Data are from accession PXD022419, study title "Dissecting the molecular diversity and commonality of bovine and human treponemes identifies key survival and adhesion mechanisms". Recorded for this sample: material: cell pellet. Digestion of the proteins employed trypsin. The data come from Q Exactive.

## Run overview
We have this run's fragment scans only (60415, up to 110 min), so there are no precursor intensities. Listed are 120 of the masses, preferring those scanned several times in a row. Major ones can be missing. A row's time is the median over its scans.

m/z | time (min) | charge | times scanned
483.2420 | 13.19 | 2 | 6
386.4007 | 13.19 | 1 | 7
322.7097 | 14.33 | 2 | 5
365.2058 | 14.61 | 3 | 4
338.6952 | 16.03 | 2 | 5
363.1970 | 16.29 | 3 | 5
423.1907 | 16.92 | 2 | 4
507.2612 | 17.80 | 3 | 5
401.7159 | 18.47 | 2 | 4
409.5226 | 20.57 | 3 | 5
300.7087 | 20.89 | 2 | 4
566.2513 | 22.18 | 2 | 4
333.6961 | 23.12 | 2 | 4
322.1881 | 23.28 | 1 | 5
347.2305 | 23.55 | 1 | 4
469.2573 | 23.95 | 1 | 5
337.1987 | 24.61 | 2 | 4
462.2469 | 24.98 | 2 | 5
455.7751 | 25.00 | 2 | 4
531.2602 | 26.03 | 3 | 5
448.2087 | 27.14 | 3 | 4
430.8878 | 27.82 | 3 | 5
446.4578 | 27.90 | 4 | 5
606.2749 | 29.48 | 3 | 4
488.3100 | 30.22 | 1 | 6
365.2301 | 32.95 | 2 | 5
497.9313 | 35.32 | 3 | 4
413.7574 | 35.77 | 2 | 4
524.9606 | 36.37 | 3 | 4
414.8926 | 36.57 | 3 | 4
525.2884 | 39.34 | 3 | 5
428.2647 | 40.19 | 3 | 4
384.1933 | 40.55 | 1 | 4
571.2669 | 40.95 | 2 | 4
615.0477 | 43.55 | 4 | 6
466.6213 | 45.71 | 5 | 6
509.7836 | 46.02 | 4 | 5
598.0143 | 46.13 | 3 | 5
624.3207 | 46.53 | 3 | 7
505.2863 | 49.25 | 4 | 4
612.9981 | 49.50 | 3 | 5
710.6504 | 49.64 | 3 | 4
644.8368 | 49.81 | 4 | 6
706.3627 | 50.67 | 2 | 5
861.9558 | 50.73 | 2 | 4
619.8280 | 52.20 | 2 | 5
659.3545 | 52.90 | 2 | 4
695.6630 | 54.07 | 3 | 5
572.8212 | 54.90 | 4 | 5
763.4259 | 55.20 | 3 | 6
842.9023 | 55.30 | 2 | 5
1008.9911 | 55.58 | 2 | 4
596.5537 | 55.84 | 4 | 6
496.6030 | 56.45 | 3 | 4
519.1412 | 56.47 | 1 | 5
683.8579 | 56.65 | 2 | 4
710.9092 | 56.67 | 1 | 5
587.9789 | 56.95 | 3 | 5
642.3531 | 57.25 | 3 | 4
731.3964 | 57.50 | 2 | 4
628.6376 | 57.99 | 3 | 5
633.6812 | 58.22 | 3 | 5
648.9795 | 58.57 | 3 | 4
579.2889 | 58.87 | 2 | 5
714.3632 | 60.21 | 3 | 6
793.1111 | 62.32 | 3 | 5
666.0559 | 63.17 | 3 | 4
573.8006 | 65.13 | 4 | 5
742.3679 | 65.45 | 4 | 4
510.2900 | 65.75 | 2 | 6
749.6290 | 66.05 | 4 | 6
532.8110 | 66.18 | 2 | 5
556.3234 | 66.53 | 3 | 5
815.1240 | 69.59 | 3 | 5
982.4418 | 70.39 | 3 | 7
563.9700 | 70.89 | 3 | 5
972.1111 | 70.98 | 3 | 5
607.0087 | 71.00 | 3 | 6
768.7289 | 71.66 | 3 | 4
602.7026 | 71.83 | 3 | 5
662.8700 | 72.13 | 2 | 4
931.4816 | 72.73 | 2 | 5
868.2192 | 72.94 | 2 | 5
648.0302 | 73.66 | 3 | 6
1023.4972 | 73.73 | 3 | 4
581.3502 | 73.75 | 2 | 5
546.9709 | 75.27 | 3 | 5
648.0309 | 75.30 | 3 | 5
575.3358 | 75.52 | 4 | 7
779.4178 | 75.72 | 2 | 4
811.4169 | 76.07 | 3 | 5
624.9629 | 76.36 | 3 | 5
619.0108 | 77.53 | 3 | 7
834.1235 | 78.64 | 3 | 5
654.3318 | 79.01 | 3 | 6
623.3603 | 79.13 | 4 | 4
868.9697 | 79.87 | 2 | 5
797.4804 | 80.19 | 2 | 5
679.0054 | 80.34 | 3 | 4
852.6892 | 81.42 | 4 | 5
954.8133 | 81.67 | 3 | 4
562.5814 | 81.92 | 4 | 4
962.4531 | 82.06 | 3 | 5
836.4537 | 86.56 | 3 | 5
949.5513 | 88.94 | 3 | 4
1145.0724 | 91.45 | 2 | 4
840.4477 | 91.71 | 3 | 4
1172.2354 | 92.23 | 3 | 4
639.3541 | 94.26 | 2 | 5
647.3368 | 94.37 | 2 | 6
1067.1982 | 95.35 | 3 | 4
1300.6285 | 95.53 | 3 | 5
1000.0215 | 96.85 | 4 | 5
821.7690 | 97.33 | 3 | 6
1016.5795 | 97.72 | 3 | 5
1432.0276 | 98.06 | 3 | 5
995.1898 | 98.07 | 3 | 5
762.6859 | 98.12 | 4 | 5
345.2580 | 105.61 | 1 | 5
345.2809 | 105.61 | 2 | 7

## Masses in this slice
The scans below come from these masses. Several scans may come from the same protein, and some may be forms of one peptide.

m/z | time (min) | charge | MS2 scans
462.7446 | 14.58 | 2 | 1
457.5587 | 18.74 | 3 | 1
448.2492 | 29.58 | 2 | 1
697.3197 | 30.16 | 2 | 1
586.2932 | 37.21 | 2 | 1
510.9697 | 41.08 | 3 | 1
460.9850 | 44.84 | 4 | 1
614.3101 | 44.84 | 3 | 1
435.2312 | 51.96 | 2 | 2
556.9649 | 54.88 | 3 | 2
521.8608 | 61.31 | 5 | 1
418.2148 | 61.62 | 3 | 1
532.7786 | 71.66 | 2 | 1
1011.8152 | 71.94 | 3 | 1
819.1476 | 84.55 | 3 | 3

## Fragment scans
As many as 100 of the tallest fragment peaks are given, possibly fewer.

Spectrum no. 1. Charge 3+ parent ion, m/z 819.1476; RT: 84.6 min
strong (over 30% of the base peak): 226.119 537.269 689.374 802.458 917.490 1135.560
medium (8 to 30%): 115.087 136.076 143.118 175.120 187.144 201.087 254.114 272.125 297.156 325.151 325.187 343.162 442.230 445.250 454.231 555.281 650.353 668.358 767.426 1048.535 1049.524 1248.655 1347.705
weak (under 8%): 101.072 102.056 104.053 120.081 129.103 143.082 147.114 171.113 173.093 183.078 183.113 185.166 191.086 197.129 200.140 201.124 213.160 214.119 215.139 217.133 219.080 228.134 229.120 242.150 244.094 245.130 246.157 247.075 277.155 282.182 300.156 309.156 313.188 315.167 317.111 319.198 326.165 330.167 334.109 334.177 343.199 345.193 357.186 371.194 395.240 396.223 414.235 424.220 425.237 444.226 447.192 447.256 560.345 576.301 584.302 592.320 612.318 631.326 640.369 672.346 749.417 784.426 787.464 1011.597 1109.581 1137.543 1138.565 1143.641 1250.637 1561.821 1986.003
Fragment annotation:
m/z 101.072: immonium Q
m/z 102.056: immonium E
m/z 129.103: y1-H2O
m/z 136.076: immonium Y
m/z 143.118: a2
m/z 147.114: y1
m/z 171.113: b2
m/z 200.140: y2-H2O
m/z 201.124: y2-NH3
m/z 319.198: y3
m/z 334.177: b3
m/z 447.256: b4
m/z 560.345: y5
m/z 576.301: b5
m/z 784.426: b7-NH3
m/z 787.464: y7
m/z 1011.597: y10-NH3
m/z 1143.641: y11
Ranking:
- AVYLEKPLAITIDGALNILQTAK (confidence 0.90)
Apparently also in the isolation window: EAAAVPQVETIVLSMDLPFAQAR (3+), giving y1 175.120, b2 201.087, y2 246.157, b3 272.125, b4 343.162, b5 442.230, y4 445.250, y5 592.320, y6 689.374, y7 802.458, y8 917.490, b11 1109.581, y10 1135.560, y12 1347.705

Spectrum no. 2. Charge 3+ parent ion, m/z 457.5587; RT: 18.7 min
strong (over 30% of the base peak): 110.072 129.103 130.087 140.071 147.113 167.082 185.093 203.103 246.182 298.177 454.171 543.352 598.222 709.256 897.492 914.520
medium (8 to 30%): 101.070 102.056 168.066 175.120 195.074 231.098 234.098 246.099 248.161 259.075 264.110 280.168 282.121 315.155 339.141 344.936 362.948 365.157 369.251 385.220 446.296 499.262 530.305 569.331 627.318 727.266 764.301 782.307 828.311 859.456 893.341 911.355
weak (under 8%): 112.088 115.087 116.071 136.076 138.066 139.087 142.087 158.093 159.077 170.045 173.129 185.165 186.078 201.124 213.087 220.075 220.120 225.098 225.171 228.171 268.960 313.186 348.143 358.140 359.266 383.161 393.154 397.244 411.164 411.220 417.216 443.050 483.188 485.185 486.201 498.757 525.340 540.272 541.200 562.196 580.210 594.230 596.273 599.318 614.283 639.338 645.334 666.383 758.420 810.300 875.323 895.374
Fragment annotation:
m/z 102.056: immonium E
m/z 110.072: immonium H
m/z 129.103: y1-H2O
m/z 130.087: y1-NH3
m/z 147.113: y1
m/z 203.103: a2
m/z 213.087: b2-H2O
m/z 228.171: y2-H2O
m/z 231.098: b2
m/z 246.182: y2
m/z 264.110: internal-GSH-H2O
m/z 280.168: internal-PSI-H2O
m/z 282.121: internal-GSH
m/z 298.177: internal-PSI
m/z 339.141: internal-GSHG
m/z 348.143: b8-H2O(2+)
m/z 359.266: y3
m/z 397.244: internal-PSIV
m/z 411.164: internal-EGSH
m/z 446.296: y4
m/z 498.757: y10(2+)
m/z 525.340: y5-H2O
m/z 543.352: y5
m/z 810.300: b9-H2O
m/z 828.311: b9
m/z 859.456: y9
Ranking:
- TEGSHGGSDPSIVK (confidence 0.99)
Apparently also in the isolation window: RIDNQLR (2+), giving y1 175.120, b3 385.220, b4 499.262, y4 530.305, y5 645.334, y6 758.420

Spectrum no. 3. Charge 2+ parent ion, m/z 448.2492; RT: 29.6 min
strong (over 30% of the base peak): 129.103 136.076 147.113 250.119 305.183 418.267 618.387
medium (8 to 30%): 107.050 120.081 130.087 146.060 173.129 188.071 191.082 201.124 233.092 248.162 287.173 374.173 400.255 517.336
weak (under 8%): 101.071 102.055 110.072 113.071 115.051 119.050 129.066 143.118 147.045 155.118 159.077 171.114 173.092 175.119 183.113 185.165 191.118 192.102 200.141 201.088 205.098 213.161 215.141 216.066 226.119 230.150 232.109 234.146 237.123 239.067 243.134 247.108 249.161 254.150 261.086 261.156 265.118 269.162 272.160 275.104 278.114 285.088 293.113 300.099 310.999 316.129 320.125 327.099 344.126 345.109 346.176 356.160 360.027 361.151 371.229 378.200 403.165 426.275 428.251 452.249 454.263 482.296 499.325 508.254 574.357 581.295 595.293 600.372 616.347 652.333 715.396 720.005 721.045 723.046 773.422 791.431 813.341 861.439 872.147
Fragment annotation:
m/z 129.103: y1-H2O
m/z 130.087: y1-NH3
m/z 136.076: immonium Y
m/z 143.118: internal-IG-CO
m/z 147.113: y1
m/z 159.077: internal-GT
m/z 171.114: internal-IG
m/z 185.165: internal-VI-CO
m/z 201.124: y4-NH3(2+)
m/z 213.161: internal-VI
m/z 230.150: y2-H2O
m/z 237.123: internal-YT-CO
m/z 247.108: internal-YT-H2O
m/z 248.162: y2
m/z 250.119: a2
m/z 254.150: internal-IGT-H2O
m/z 261.086: b2-NH3
m/z 265.118: internal-YT
m/z 272.160: internal-IGT
m/z 278.114: b2
m/z 287.173: y3-H2O
m/z 305.183: y3
m/z 361.151: b3-H2O
m/z 371.229: internal-TVIG
m/z 400.255: y4-H2O
m/z 418.267: y4
m/z 499.325: y5-H2O
m/z 517.336: y5
m/z 600.372: y6-H2O
m/z 618.387: y6
Ranking:
- NYTVIGTK (confidence 0.99)

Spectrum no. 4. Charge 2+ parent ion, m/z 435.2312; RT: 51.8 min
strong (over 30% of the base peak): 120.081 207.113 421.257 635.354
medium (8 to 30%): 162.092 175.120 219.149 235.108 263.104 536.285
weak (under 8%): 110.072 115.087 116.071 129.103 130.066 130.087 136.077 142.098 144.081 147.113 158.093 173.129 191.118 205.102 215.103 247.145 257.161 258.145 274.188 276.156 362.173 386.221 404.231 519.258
Fragment annotation:
m/z 120.081: immonium F
m/z 158.093: y1-NH3
m/z 175.120: y1
m/z 207.113: a2
m/z 215.103: internal-VD
m/z 219.149: internal-FV-CO
m/z 235.108: b2
m/z 247.145: internal-FV
m/z 257.161: y2-NH3
m/z 263.104: internal-DF
m/z 274.188: y2
m/z 362.173: internal-FVD
m/z 404.231: y3-NH3
m/z 421.257: y3
m/z 519.258: y4-NH3
m/z 536.285: y4
m/z 635.354: y5
Ranking:
- SFVDFVR (confidence 0.99)

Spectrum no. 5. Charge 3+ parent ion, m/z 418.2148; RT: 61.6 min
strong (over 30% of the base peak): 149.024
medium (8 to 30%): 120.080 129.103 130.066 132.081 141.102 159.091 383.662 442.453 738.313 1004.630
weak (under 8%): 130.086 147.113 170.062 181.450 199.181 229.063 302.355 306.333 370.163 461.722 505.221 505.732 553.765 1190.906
Fragment annotation: nothing assigned
Ranking: no confident match

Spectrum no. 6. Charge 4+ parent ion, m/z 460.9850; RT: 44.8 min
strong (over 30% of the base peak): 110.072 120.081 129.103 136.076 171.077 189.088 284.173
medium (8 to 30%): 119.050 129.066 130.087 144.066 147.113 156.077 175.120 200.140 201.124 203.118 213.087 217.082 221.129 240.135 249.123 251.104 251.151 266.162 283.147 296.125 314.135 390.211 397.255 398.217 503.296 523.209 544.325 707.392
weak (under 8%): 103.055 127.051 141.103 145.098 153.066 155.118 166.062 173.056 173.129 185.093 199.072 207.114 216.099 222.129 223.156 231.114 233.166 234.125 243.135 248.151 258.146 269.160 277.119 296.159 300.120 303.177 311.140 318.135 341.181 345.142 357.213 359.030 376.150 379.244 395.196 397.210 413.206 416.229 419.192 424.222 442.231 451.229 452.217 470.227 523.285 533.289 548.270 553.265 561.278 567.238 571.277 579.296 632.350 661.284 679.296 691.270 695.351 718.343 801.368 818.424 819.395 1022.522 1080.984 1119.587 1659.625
Fragment annotation:
m/z 110.072: immonium H
m/z 120.081: immonium F
m/z 129.103: y1-H2O
m/z 130.087: y1-NH3
m/z 136.076: immonium Y
m/z 147.113: y1
m/z 173.129: internal-TV-CO
m/z 185.093: internal-PD-CO
m/z 189.088: a2
m/z 199.072: b2-H2O
m/z 201.124: internal-TV
m/z 213.087: internal-PD
m/z 217.082: b2
m/z 221.129: internal-TF-CO
m/z 223.156: internal-LH-CO
m/z 231.114: internal-TF-H2O
m/z 240.135: internal-EK-H2O
m/z 249.123: internal-TF
m/z 251.151: internal-LH
m/z 258.146: internal-EK
m/z 266.162: y2-H2O
m/z 277.119: internal-FE
m/z 283.147: internal-YF-CO
m/z 284.173: y2
m/z 296.125: internal-PDT-H2O
m/z 300.120: b3-H2O
m/z 303.177: y7(3+)
m/z 311.140: internal-YF
m/z 314.135: internal-PDT
m/z 318.135: b3
m/z 341.181: internal-KPD
m/z 379.244: y3-H2O
m/z 397.255: y3
m/z 398.217: internal-FLH
m/z 413.206: internal-PDTV
m/z 424.222: internal-YFL
m/z 442.231: internal-KPDT
m/z 470.227: internal-EKPD
m/z 544.325: y4
m/z 707.392: y5
m/z 801.368: b7-H2O
m/z 819.395: b7
m/z 1022.522: y8
m/z 1119.587: y9
Ranking:
- TDTFEKPDTVYFLHK (confidence 0.99)

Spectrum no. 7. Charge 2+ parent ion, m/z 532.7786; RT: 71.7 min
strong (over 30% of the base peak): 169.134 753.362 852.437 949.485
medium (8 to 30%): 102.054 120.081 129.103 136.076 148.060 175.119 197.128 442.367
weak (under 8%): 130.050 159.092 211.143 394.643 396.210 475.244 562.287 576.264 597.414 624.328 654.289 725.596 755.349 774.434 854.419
Fragment annotation: nothing assigned
Ranking: no reliable match

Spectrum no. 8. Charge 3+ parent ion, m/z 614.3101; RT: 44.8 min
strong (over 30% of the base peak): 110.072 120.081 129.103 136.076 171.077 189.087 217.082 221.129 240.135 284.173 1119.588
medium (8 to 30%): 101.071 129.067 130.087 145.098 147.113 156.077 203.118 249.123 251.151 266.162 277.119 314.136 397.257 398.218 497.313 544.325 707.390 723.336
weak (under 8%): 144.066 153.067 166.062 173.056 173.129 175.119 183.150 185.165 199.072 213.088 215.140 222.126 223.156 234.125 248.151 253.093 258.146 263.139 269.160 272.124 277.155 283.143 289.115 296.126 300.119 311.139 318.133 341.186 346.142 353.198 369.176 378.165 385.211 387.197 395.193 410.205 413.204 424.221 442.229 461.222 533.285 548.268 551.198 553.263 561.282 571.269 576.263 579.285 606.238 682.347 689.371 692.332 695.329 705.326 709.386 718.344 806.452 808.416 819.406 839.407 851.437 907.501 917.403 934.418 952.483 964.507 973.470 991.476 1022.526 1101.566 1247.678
The same neutral mass as scan 6, in a different charge state and at about the same time. The peaks in common include scan 6's b3, y1, y2, y3, y4, y5, y8 and y9.
Fragment annotation:
m/z 110.072: immonium H
m/z 120.081: immonium F
m/z 129.103: y1-H2O
m/z 130.087: y1-NH3
m/z 136.076: immonium Y
m/z 147.113: y1
m/z 189.087: a2
m/z 199.072: b2-H2O
m/z 213.088: internal-PD
m/z 217.082: b2
m/z 221.129: internal-TF-CO
m/z 223.156: internal-LH-CO
m/z 240.135: internal-EK-H2O
m/z 249.123: internal-TF
m/z 251.151: internal-LH
m/z 258.146: internal-EK
m/z 263.139: internal-VY
m/z 266.162: y2-H2O
m/z 277.119: internal-FE
m/z 283.143: internal-YF-CO
m/z 284.173: y2
m/z 296.126: internal-PDT-H2O
m/z 300.119: b3-H2O
m/z 311.139: internal-YF
m/z 314.136: internal-PDT
m/z 318.133: b3
m/z 378.165: internal-TFE
m/z 397.257: y3
m/z 398.218: internal-FLH
m/z 410.205: internal-VYF
m/z 413.204: internal-PDTV
m/z 424.221: internal-YFL
m/z 442.229: internal-KPDT
m/z 544.325: y4
m/z 561.282: internal-YFLH
m/z 707.390: y5
m/z 723.336: internal-PDTVYF
m/z 806.452: y6
m/z 907.501: y7
m/z 934.418: b8
m/z 1022.526: y8
m/z 1101.566: y9-H2O
m/z 1119.588: y9
m/z 1247.678: y10
Ranking:
- TDTFEKPDTVYFLHK (confidence 0.99)

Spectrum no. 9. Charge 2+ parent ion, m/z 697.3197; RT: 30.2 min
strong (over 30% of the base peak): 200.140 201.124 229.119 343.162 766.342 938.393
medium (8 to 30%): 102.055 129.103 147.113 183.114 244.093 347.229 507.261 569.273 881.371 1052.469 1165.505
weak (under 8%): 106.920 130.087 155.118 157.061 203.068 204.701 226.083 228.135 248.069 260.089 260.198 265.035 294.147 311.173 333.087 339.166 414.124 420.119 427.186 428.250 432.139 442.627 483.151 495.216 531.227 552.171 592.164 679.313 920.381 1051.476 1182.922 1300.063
Fragment annotation:
m/z 102.055: immonium E
m/z 129.103: y1-H2O
m/z 130.087: y1-NH3
m/z 147.113: y1
m/z 200.140: internal-NI-CO
m/z 201.124: a2
m/z 203.068: internal-DS
m/z 226.083: internal-EN-H2O
m/z 228.135: internal-NI
m/z 229.119: b2
m/z 244.093: internal-EN
m/z 248.069: internal-C[+57.0215]S
m/z 260.089: internal-GDS
m/z 260.198: y2
m/z 333.087: internal-GDC[+57.0215]
m/z 343.162: b3
m/z 347.229: y3
m/z 420.119: internal-SGDC[+57.0215]
m/z 507.261: y4
m/z 679.313: y6
m/z 766.342: y7
m/z 881.371: y8
m/z 920.381: y9-H2O
m/z 938.393: y9
m/z 1051.476: y10
Ranking:
- VENIGDSGDC[+57.0215]SIK (confidence 0.99)

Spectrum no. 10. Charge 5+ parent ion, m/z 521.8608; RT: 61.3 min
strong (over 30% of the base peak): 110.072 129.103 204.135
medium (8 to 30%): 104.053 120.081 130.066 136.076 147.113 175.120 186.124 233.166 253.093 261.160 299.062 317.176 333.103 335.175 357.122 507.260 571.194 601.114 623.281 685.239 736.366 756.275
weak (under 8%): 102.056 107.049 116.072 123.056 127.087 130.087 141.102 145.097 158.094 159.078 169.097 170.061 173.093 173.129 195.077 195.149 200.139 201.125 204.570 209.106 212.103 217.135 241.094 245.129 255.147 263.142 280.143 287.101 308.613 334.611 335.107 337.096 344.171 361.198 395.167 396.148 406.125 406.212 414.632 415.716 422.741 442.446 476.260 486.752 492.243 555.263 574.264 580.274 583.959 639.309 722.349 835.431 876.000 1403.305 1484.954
Fragment annotation:
m/z 104.053: immonium M
m/z 110.072: immonium H
m/z 129.103: y1-H2O
m/z 130.087: y1-NH3
m/z 147.113: y1
m/z 186.124: y2-H2O
m/z 204.135: y2
m/z 245.129: y5-H2O(2+)
m/z 280.143: b3
m/z 335.175: y3
m/z 395.167: b4
m/z 406.212: y4
m/z 486.752: b9(2+)
m/z 507.260: y5
m/z 623.281: b6
m/z 722.349: b7
m/z 835.431: b8
Ranking:
- AAHDIDVIHWLANSHSTMVTAMGK (confidence 0.90)

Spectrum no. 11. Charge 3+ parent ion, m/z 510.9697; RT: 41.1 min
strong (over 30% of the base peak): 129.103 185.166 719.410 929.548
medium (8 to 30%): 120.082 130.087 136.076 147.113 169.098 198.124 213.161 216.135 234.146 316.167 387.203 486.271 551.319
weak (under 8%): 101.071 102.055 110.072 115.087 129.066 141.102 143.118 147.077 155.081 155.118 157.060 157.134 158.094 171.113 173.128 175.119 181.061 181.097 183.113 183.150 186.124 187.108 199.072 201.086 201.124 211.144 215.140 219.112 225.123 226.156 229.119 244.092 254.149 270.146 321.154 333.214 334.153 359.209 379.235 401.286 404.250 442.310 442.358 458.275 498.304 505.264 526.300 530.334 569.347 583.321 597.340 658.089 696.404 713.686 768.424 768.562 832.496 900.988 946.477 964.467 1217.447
Fragment annotation:
m/z 120.082: immonium F
m/z 129.103: y1-H2O
m/z 130.087: y1-NH3
m/z 141.102: internal-PA-CO
m/z 143.118: internal-AV-CO
m/z 147.113: y1
m/z 169.098: internal-PA
m/z 171.113: internal-AV
m/z 173.128: internal-LS-CO
m/z 183.113: internal-LS-H2O
m/z 183.150: internal-PL-CO
m/z 185.166: a2
m/z 187.108: internal-VS
m/z 201.124: internal-LS
m/z 211.144: internal-PL
m/z 213.161: b2
m/z 216.135: y2-H2O
m/z 219.112: internal-AF
m/z 226.156: internal-KP
m/z 234.146: y2
m/z 316.167: internal-PAF
m/z 333.214: y3
m/z 379.235: internal-PLPA
m/z 387.203: internal-PAFA
m/z 404.250: y4
m/z 486.271: internal-PAFAV
m/z 526.300: internal-PLPAF
m/z 551.319: y5
m/z 597.340: internal-PLPAFA
m/z 719.410: y7
m/z 832.496: y8
m/z 929.548: y9
Ranking:
- VLSSSKPLPAFAVSK (confidence 0.99)

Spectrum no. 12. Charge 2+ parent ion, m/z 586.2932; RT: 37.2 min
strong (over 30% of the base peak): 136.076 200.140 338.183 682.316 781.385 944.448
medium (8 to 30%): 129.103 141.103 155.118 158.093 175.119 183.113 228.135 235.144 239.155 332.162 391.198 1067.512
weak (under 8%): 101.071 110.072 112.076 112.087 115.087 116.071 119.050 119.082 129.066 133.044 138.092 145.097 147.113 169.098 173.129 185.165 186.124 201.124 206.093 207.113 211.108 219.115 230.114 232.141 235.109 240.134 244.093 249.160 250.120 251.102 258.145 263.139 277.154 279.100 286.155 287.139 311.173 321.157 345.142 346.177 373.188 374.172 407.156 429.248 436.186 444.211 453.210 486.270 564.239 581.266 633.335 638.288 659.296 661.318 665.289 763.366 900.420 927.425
Fragment annotation:
m/z 101.071: immonium Q
m/z 112.087: immonium R-NH3
m/z 136.076: immonium Y
m/z 158.093: y1-NH3
m/z 173.129: internal-VT-CO
m/z 175.119: y1
m/z 183.113: internal-VT-H2O
m/z 200.140: a2
m/z 201.124: internal-VT
m/z 211.108: b2-NH3
m/z 228.135: b2
m/z 230.114: internal-TQ
m/z 235.144: internal-YV-CO
m/z 244.093: internal-QD
m/z 249.160: internal-LY-CO
m/z 251.102: internal-DY-CO
m/z 263.139: internal-YV
m/z 277.154: internal-LY
m/z 279.100: internal-DY
m/z 321.157: y2-NH3
m/z 338.183: y2
m/z 345.142: internal-TQD
m/z 373.188: b3-H2O
m/z 374.172: b3-NH3
m/z 391.198: b3
m/z 407.156: internal-QDY
m/z 436.186: y3-NH3
m/z 444.211: internal-VTQD
m/z 453.210: y3
m/z 564.239: y4-NH3
m/z 581.266: y4
m/z 665.289: y5-NH3
m/z 682.316: y5
m/z 781.385: y6
m/z 927.425: y7-NH3
m/z 944.448: y7
Ranking:
- NLYVTQDYR (confidence 0.99)

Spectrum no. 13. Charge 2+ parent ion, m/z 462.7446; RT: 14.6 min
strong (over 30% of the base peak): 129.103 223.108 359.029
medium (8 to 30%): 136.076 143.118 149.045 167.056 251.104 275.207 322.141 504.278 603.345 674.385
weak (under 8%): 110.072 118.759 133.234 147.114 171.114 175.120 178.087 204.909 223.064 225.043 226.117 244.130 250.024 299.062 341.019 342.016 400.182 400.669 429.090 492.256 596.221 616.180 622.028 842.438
Fragment annotation:
m/z 129.103: y1-H2O
m/z 136.076: immonium Y
m/z 143.118: internal-AV-CO
m/z 147.114: y1
m/z 171.114: internal-AV
m/z 223.108: a2
m/z 244.130: y5-NH3(2+)
m/z 251.104: b2
m/z 275.207: y2
m/z 322.141: b3
m/z 504.278: y5
m/z 603.345: y6
m/z 674.385: y7
Ranking:
- SYAVGGDKK (confidence 0.99)

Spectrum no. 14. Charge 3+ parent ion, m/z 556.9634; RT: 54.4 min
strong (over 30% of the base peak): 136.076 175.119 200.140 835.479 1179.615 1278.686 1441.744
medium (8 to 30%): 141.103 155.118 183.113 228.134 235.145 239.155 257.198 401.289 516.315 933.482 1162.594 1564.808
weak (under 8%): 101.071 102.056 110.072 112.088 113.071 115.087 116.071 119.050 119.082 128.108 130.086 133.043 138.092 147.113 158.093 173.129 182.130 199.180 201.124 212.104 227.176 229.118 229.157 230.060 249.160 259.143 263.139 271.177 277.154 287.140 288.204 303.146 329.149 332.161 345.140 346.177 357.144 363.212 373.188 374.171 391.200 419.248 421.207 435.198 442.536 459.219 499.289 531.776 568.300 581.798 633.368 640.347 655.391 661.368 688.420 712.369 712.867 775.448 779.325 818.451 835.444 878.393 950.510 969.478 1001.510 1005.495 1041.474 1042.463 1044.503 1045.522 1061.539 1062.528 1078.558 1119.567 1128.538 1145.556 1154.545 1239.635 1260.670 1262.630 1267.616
Relative to scan 12, the neutral mass is about 497.30 Da heavier. Shared peaks include scan 12's b2, b3 and y1. Moved by the same mass: scan 12's y2 to 835.479 (y6 here), y3 to 950.510 (y7 here), y4 to 1078.558 (y8 here), y5 to 1179.615 (y9 here), y6 to 1278.686 (y10 here).
Fragment annotation:
m/z 101.071: immonium Q
m/z 112.088: immonium R-NH3
m/z 136.076: immonium Y
m/z 158.093: y1-NH3
m/z 173.129: internal-VT-CO
m/z 175.119: y1
m/z 183.113: internal-VT-H2O
m/z 199.180: internal-LL-CO
m/z 200.140: a2
m/z 201.124: internal-VT
m/z 227.176: internal-LL
m/z 228.134: b2
m/z 229.118: internal-DL
m/z 235.145: internal-YV-CO
m/z 249.160: internal-LY-CO
m/z 263.139: internal-YV
m/z 271.177: y2-NH3
m/z 277.154: internal-LY
m/z 288.204: y2
m/z 345.140: internal-TQD
m/z 373.188: b3-H2O
m/z 374.171: b3-NH3
m/z 391.200: b3
m/z 401.289: y3
m/z 435.198: internal-DYR
m/z 499.289: y4-NH3
m/z 516.315: y4
m/z 581.798: y9-NH3(2+)
m/z 655.391: y5-NH3
m/z 712.369: y11-H2O(2+)
m/z 712.867: y11-NH3(2+)
m/z 818.451: y6-NH3
m/z 835.479: y6
m/z 933.482: y7-NH3
m/z 950.510: y7
m/z 1061.539: y8-NH3
m/z 1078.558: y8
m/z 1162.594: y9-NH3
m/z 1179.615: y9
m/z 1260.670: y10-H2O
m/z 1278.686: y10
m/z 1441.744: y11
Ranking:
- NLYVTQDYRDLLR (confidence 0.99)

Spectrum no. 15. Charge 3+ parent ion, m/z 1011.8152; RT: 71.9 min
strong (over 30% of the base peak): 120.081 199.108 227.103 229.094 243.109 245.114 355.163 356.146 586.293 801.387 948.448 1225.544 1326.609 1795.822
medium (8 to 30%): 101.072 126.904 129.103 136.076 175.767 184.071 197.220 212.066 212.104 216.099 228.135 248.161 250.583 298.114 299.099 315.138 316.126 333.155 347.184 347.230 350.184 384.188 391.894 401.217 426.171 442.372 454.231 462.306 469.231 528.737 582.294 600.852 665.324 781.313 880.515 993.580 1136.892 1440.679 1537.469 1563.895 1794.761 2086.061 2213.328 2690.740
Fragment annotation:
m/z 101.072: immonium Q
m/z 120.081: immonium F
m/z 136.076: immonium Y
m/z 212.066: b2-NH3
m/z 216.099: internal-SQ
m/z 227.103: y2-H2O
m/z 228.135: internal-QV
m/z 229.094: b2
m/z 245.114: y2
m/z 298.114: b3-H2O
m/z 299.099: b3-NH3
m/z 316.126: b3
m/z 355.163: internal-QPE
m/z 356.146: internal-PEE
m/z 384.188: y3-NH3
m/z 401.217: y3
m/z 426.171: b4-H2O
m/z 454.231: internal-PEQV
m/z 469.231: internal-LPEE
m/z 582.294: internal-PEQVQ
m/z 586.293: y5
m/z 781.313: b7-NH3
m/z 801.387: y7
m/z 948.448: y8
m/z 1326.609: y11
Ranking:
- NNSQPEQVQTLPEELTNYFTNGQRPE (confidence 0.90)

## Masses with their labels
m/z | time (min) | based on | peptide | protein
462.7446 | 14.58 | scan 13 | SYAVGGDKK | Major capsid protein E (A0A0B7GZV8)
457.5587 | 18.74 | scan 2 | TEGSHGGSDPSIVK | Gfo/Idh/MocA family oxidoreductase (A0AAE6IW30)
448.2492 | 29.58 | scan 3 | NYTVIGTK | Gfo/Idh/MocA family oxidoreductase (A0AAE6IW30)
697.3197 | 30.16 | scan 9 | VENIGDSGDC[+57.0215]SIK | Gfo/Idh/MocA family oxidoreductase (A0AAE6IW30)
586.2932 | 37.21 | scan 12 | NLYVTQDYR | Gfo/Idh/MocA family oxidoreductase (A0AAE6IW30)
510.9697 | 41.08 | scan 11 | VLSSSKPLPAFAVSK | Major capsid protein E (A0A0B7GZV8)
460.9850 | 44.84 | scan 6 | TDTFEKPDTVYFLHK | Gfo/Idh/MocA family oxidoreductase (A0AAE6IW30)
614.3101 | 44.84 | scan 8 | TDTFEKPDTVYFLHK | Gfo/Idh/MocA family oxidoreductase (A0AAE6IW30)
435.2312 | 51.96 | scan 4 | SFVDFVR | Gfo/Idh/MocA family oxidoreductase (A0AAE6IW30)
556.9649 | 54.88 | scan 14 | NLYVTQDYRDLLR | Gfo/Idh/MocA family oxidoreductase (A0AAE6IW30)
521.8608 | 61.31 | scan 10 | AAHDIDVIHWLANSHSTMVTAMGK | Gfo/Idh/MocA family oxidoreductase (A0AAE6IW30)
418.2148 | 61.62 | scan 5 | unlabelled | -
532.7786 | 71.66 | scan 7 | unlabelled | -
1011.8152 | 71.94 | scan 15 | NNSQPEQVQTLPEELTNYFTNGQRPE | Gfo/Idh/MocA family oxidoreductase (A0AAE6IW30)
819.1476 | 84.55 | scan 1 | AVYLEKPLAITIDGALNILQTAK | Gfo/Idh/MocA family oxidoreductase (A0AAE6IW30)

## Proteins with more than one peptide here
- Scans 1, 2, 3, 4, 6, 8, 9, 10, 12, 14 and 15: 10 peptides of Gfo/Idh/MocA family oxidoreductase (FUT82_16475, A0AAE6IW30, Treponema phagedenis). These scans cover residues 52-64, 93-115, 183-206, 276-283, 286-298, 304-339 and 367-392 of its 392 residues.
- Scans 11 and 13: 2 peptides of Major capsid protein E (FUT82_00560, A0A0B7GZV8, Treponema phagedenis). These scans cover residues 72-80 and 309-323 of its 331 residues.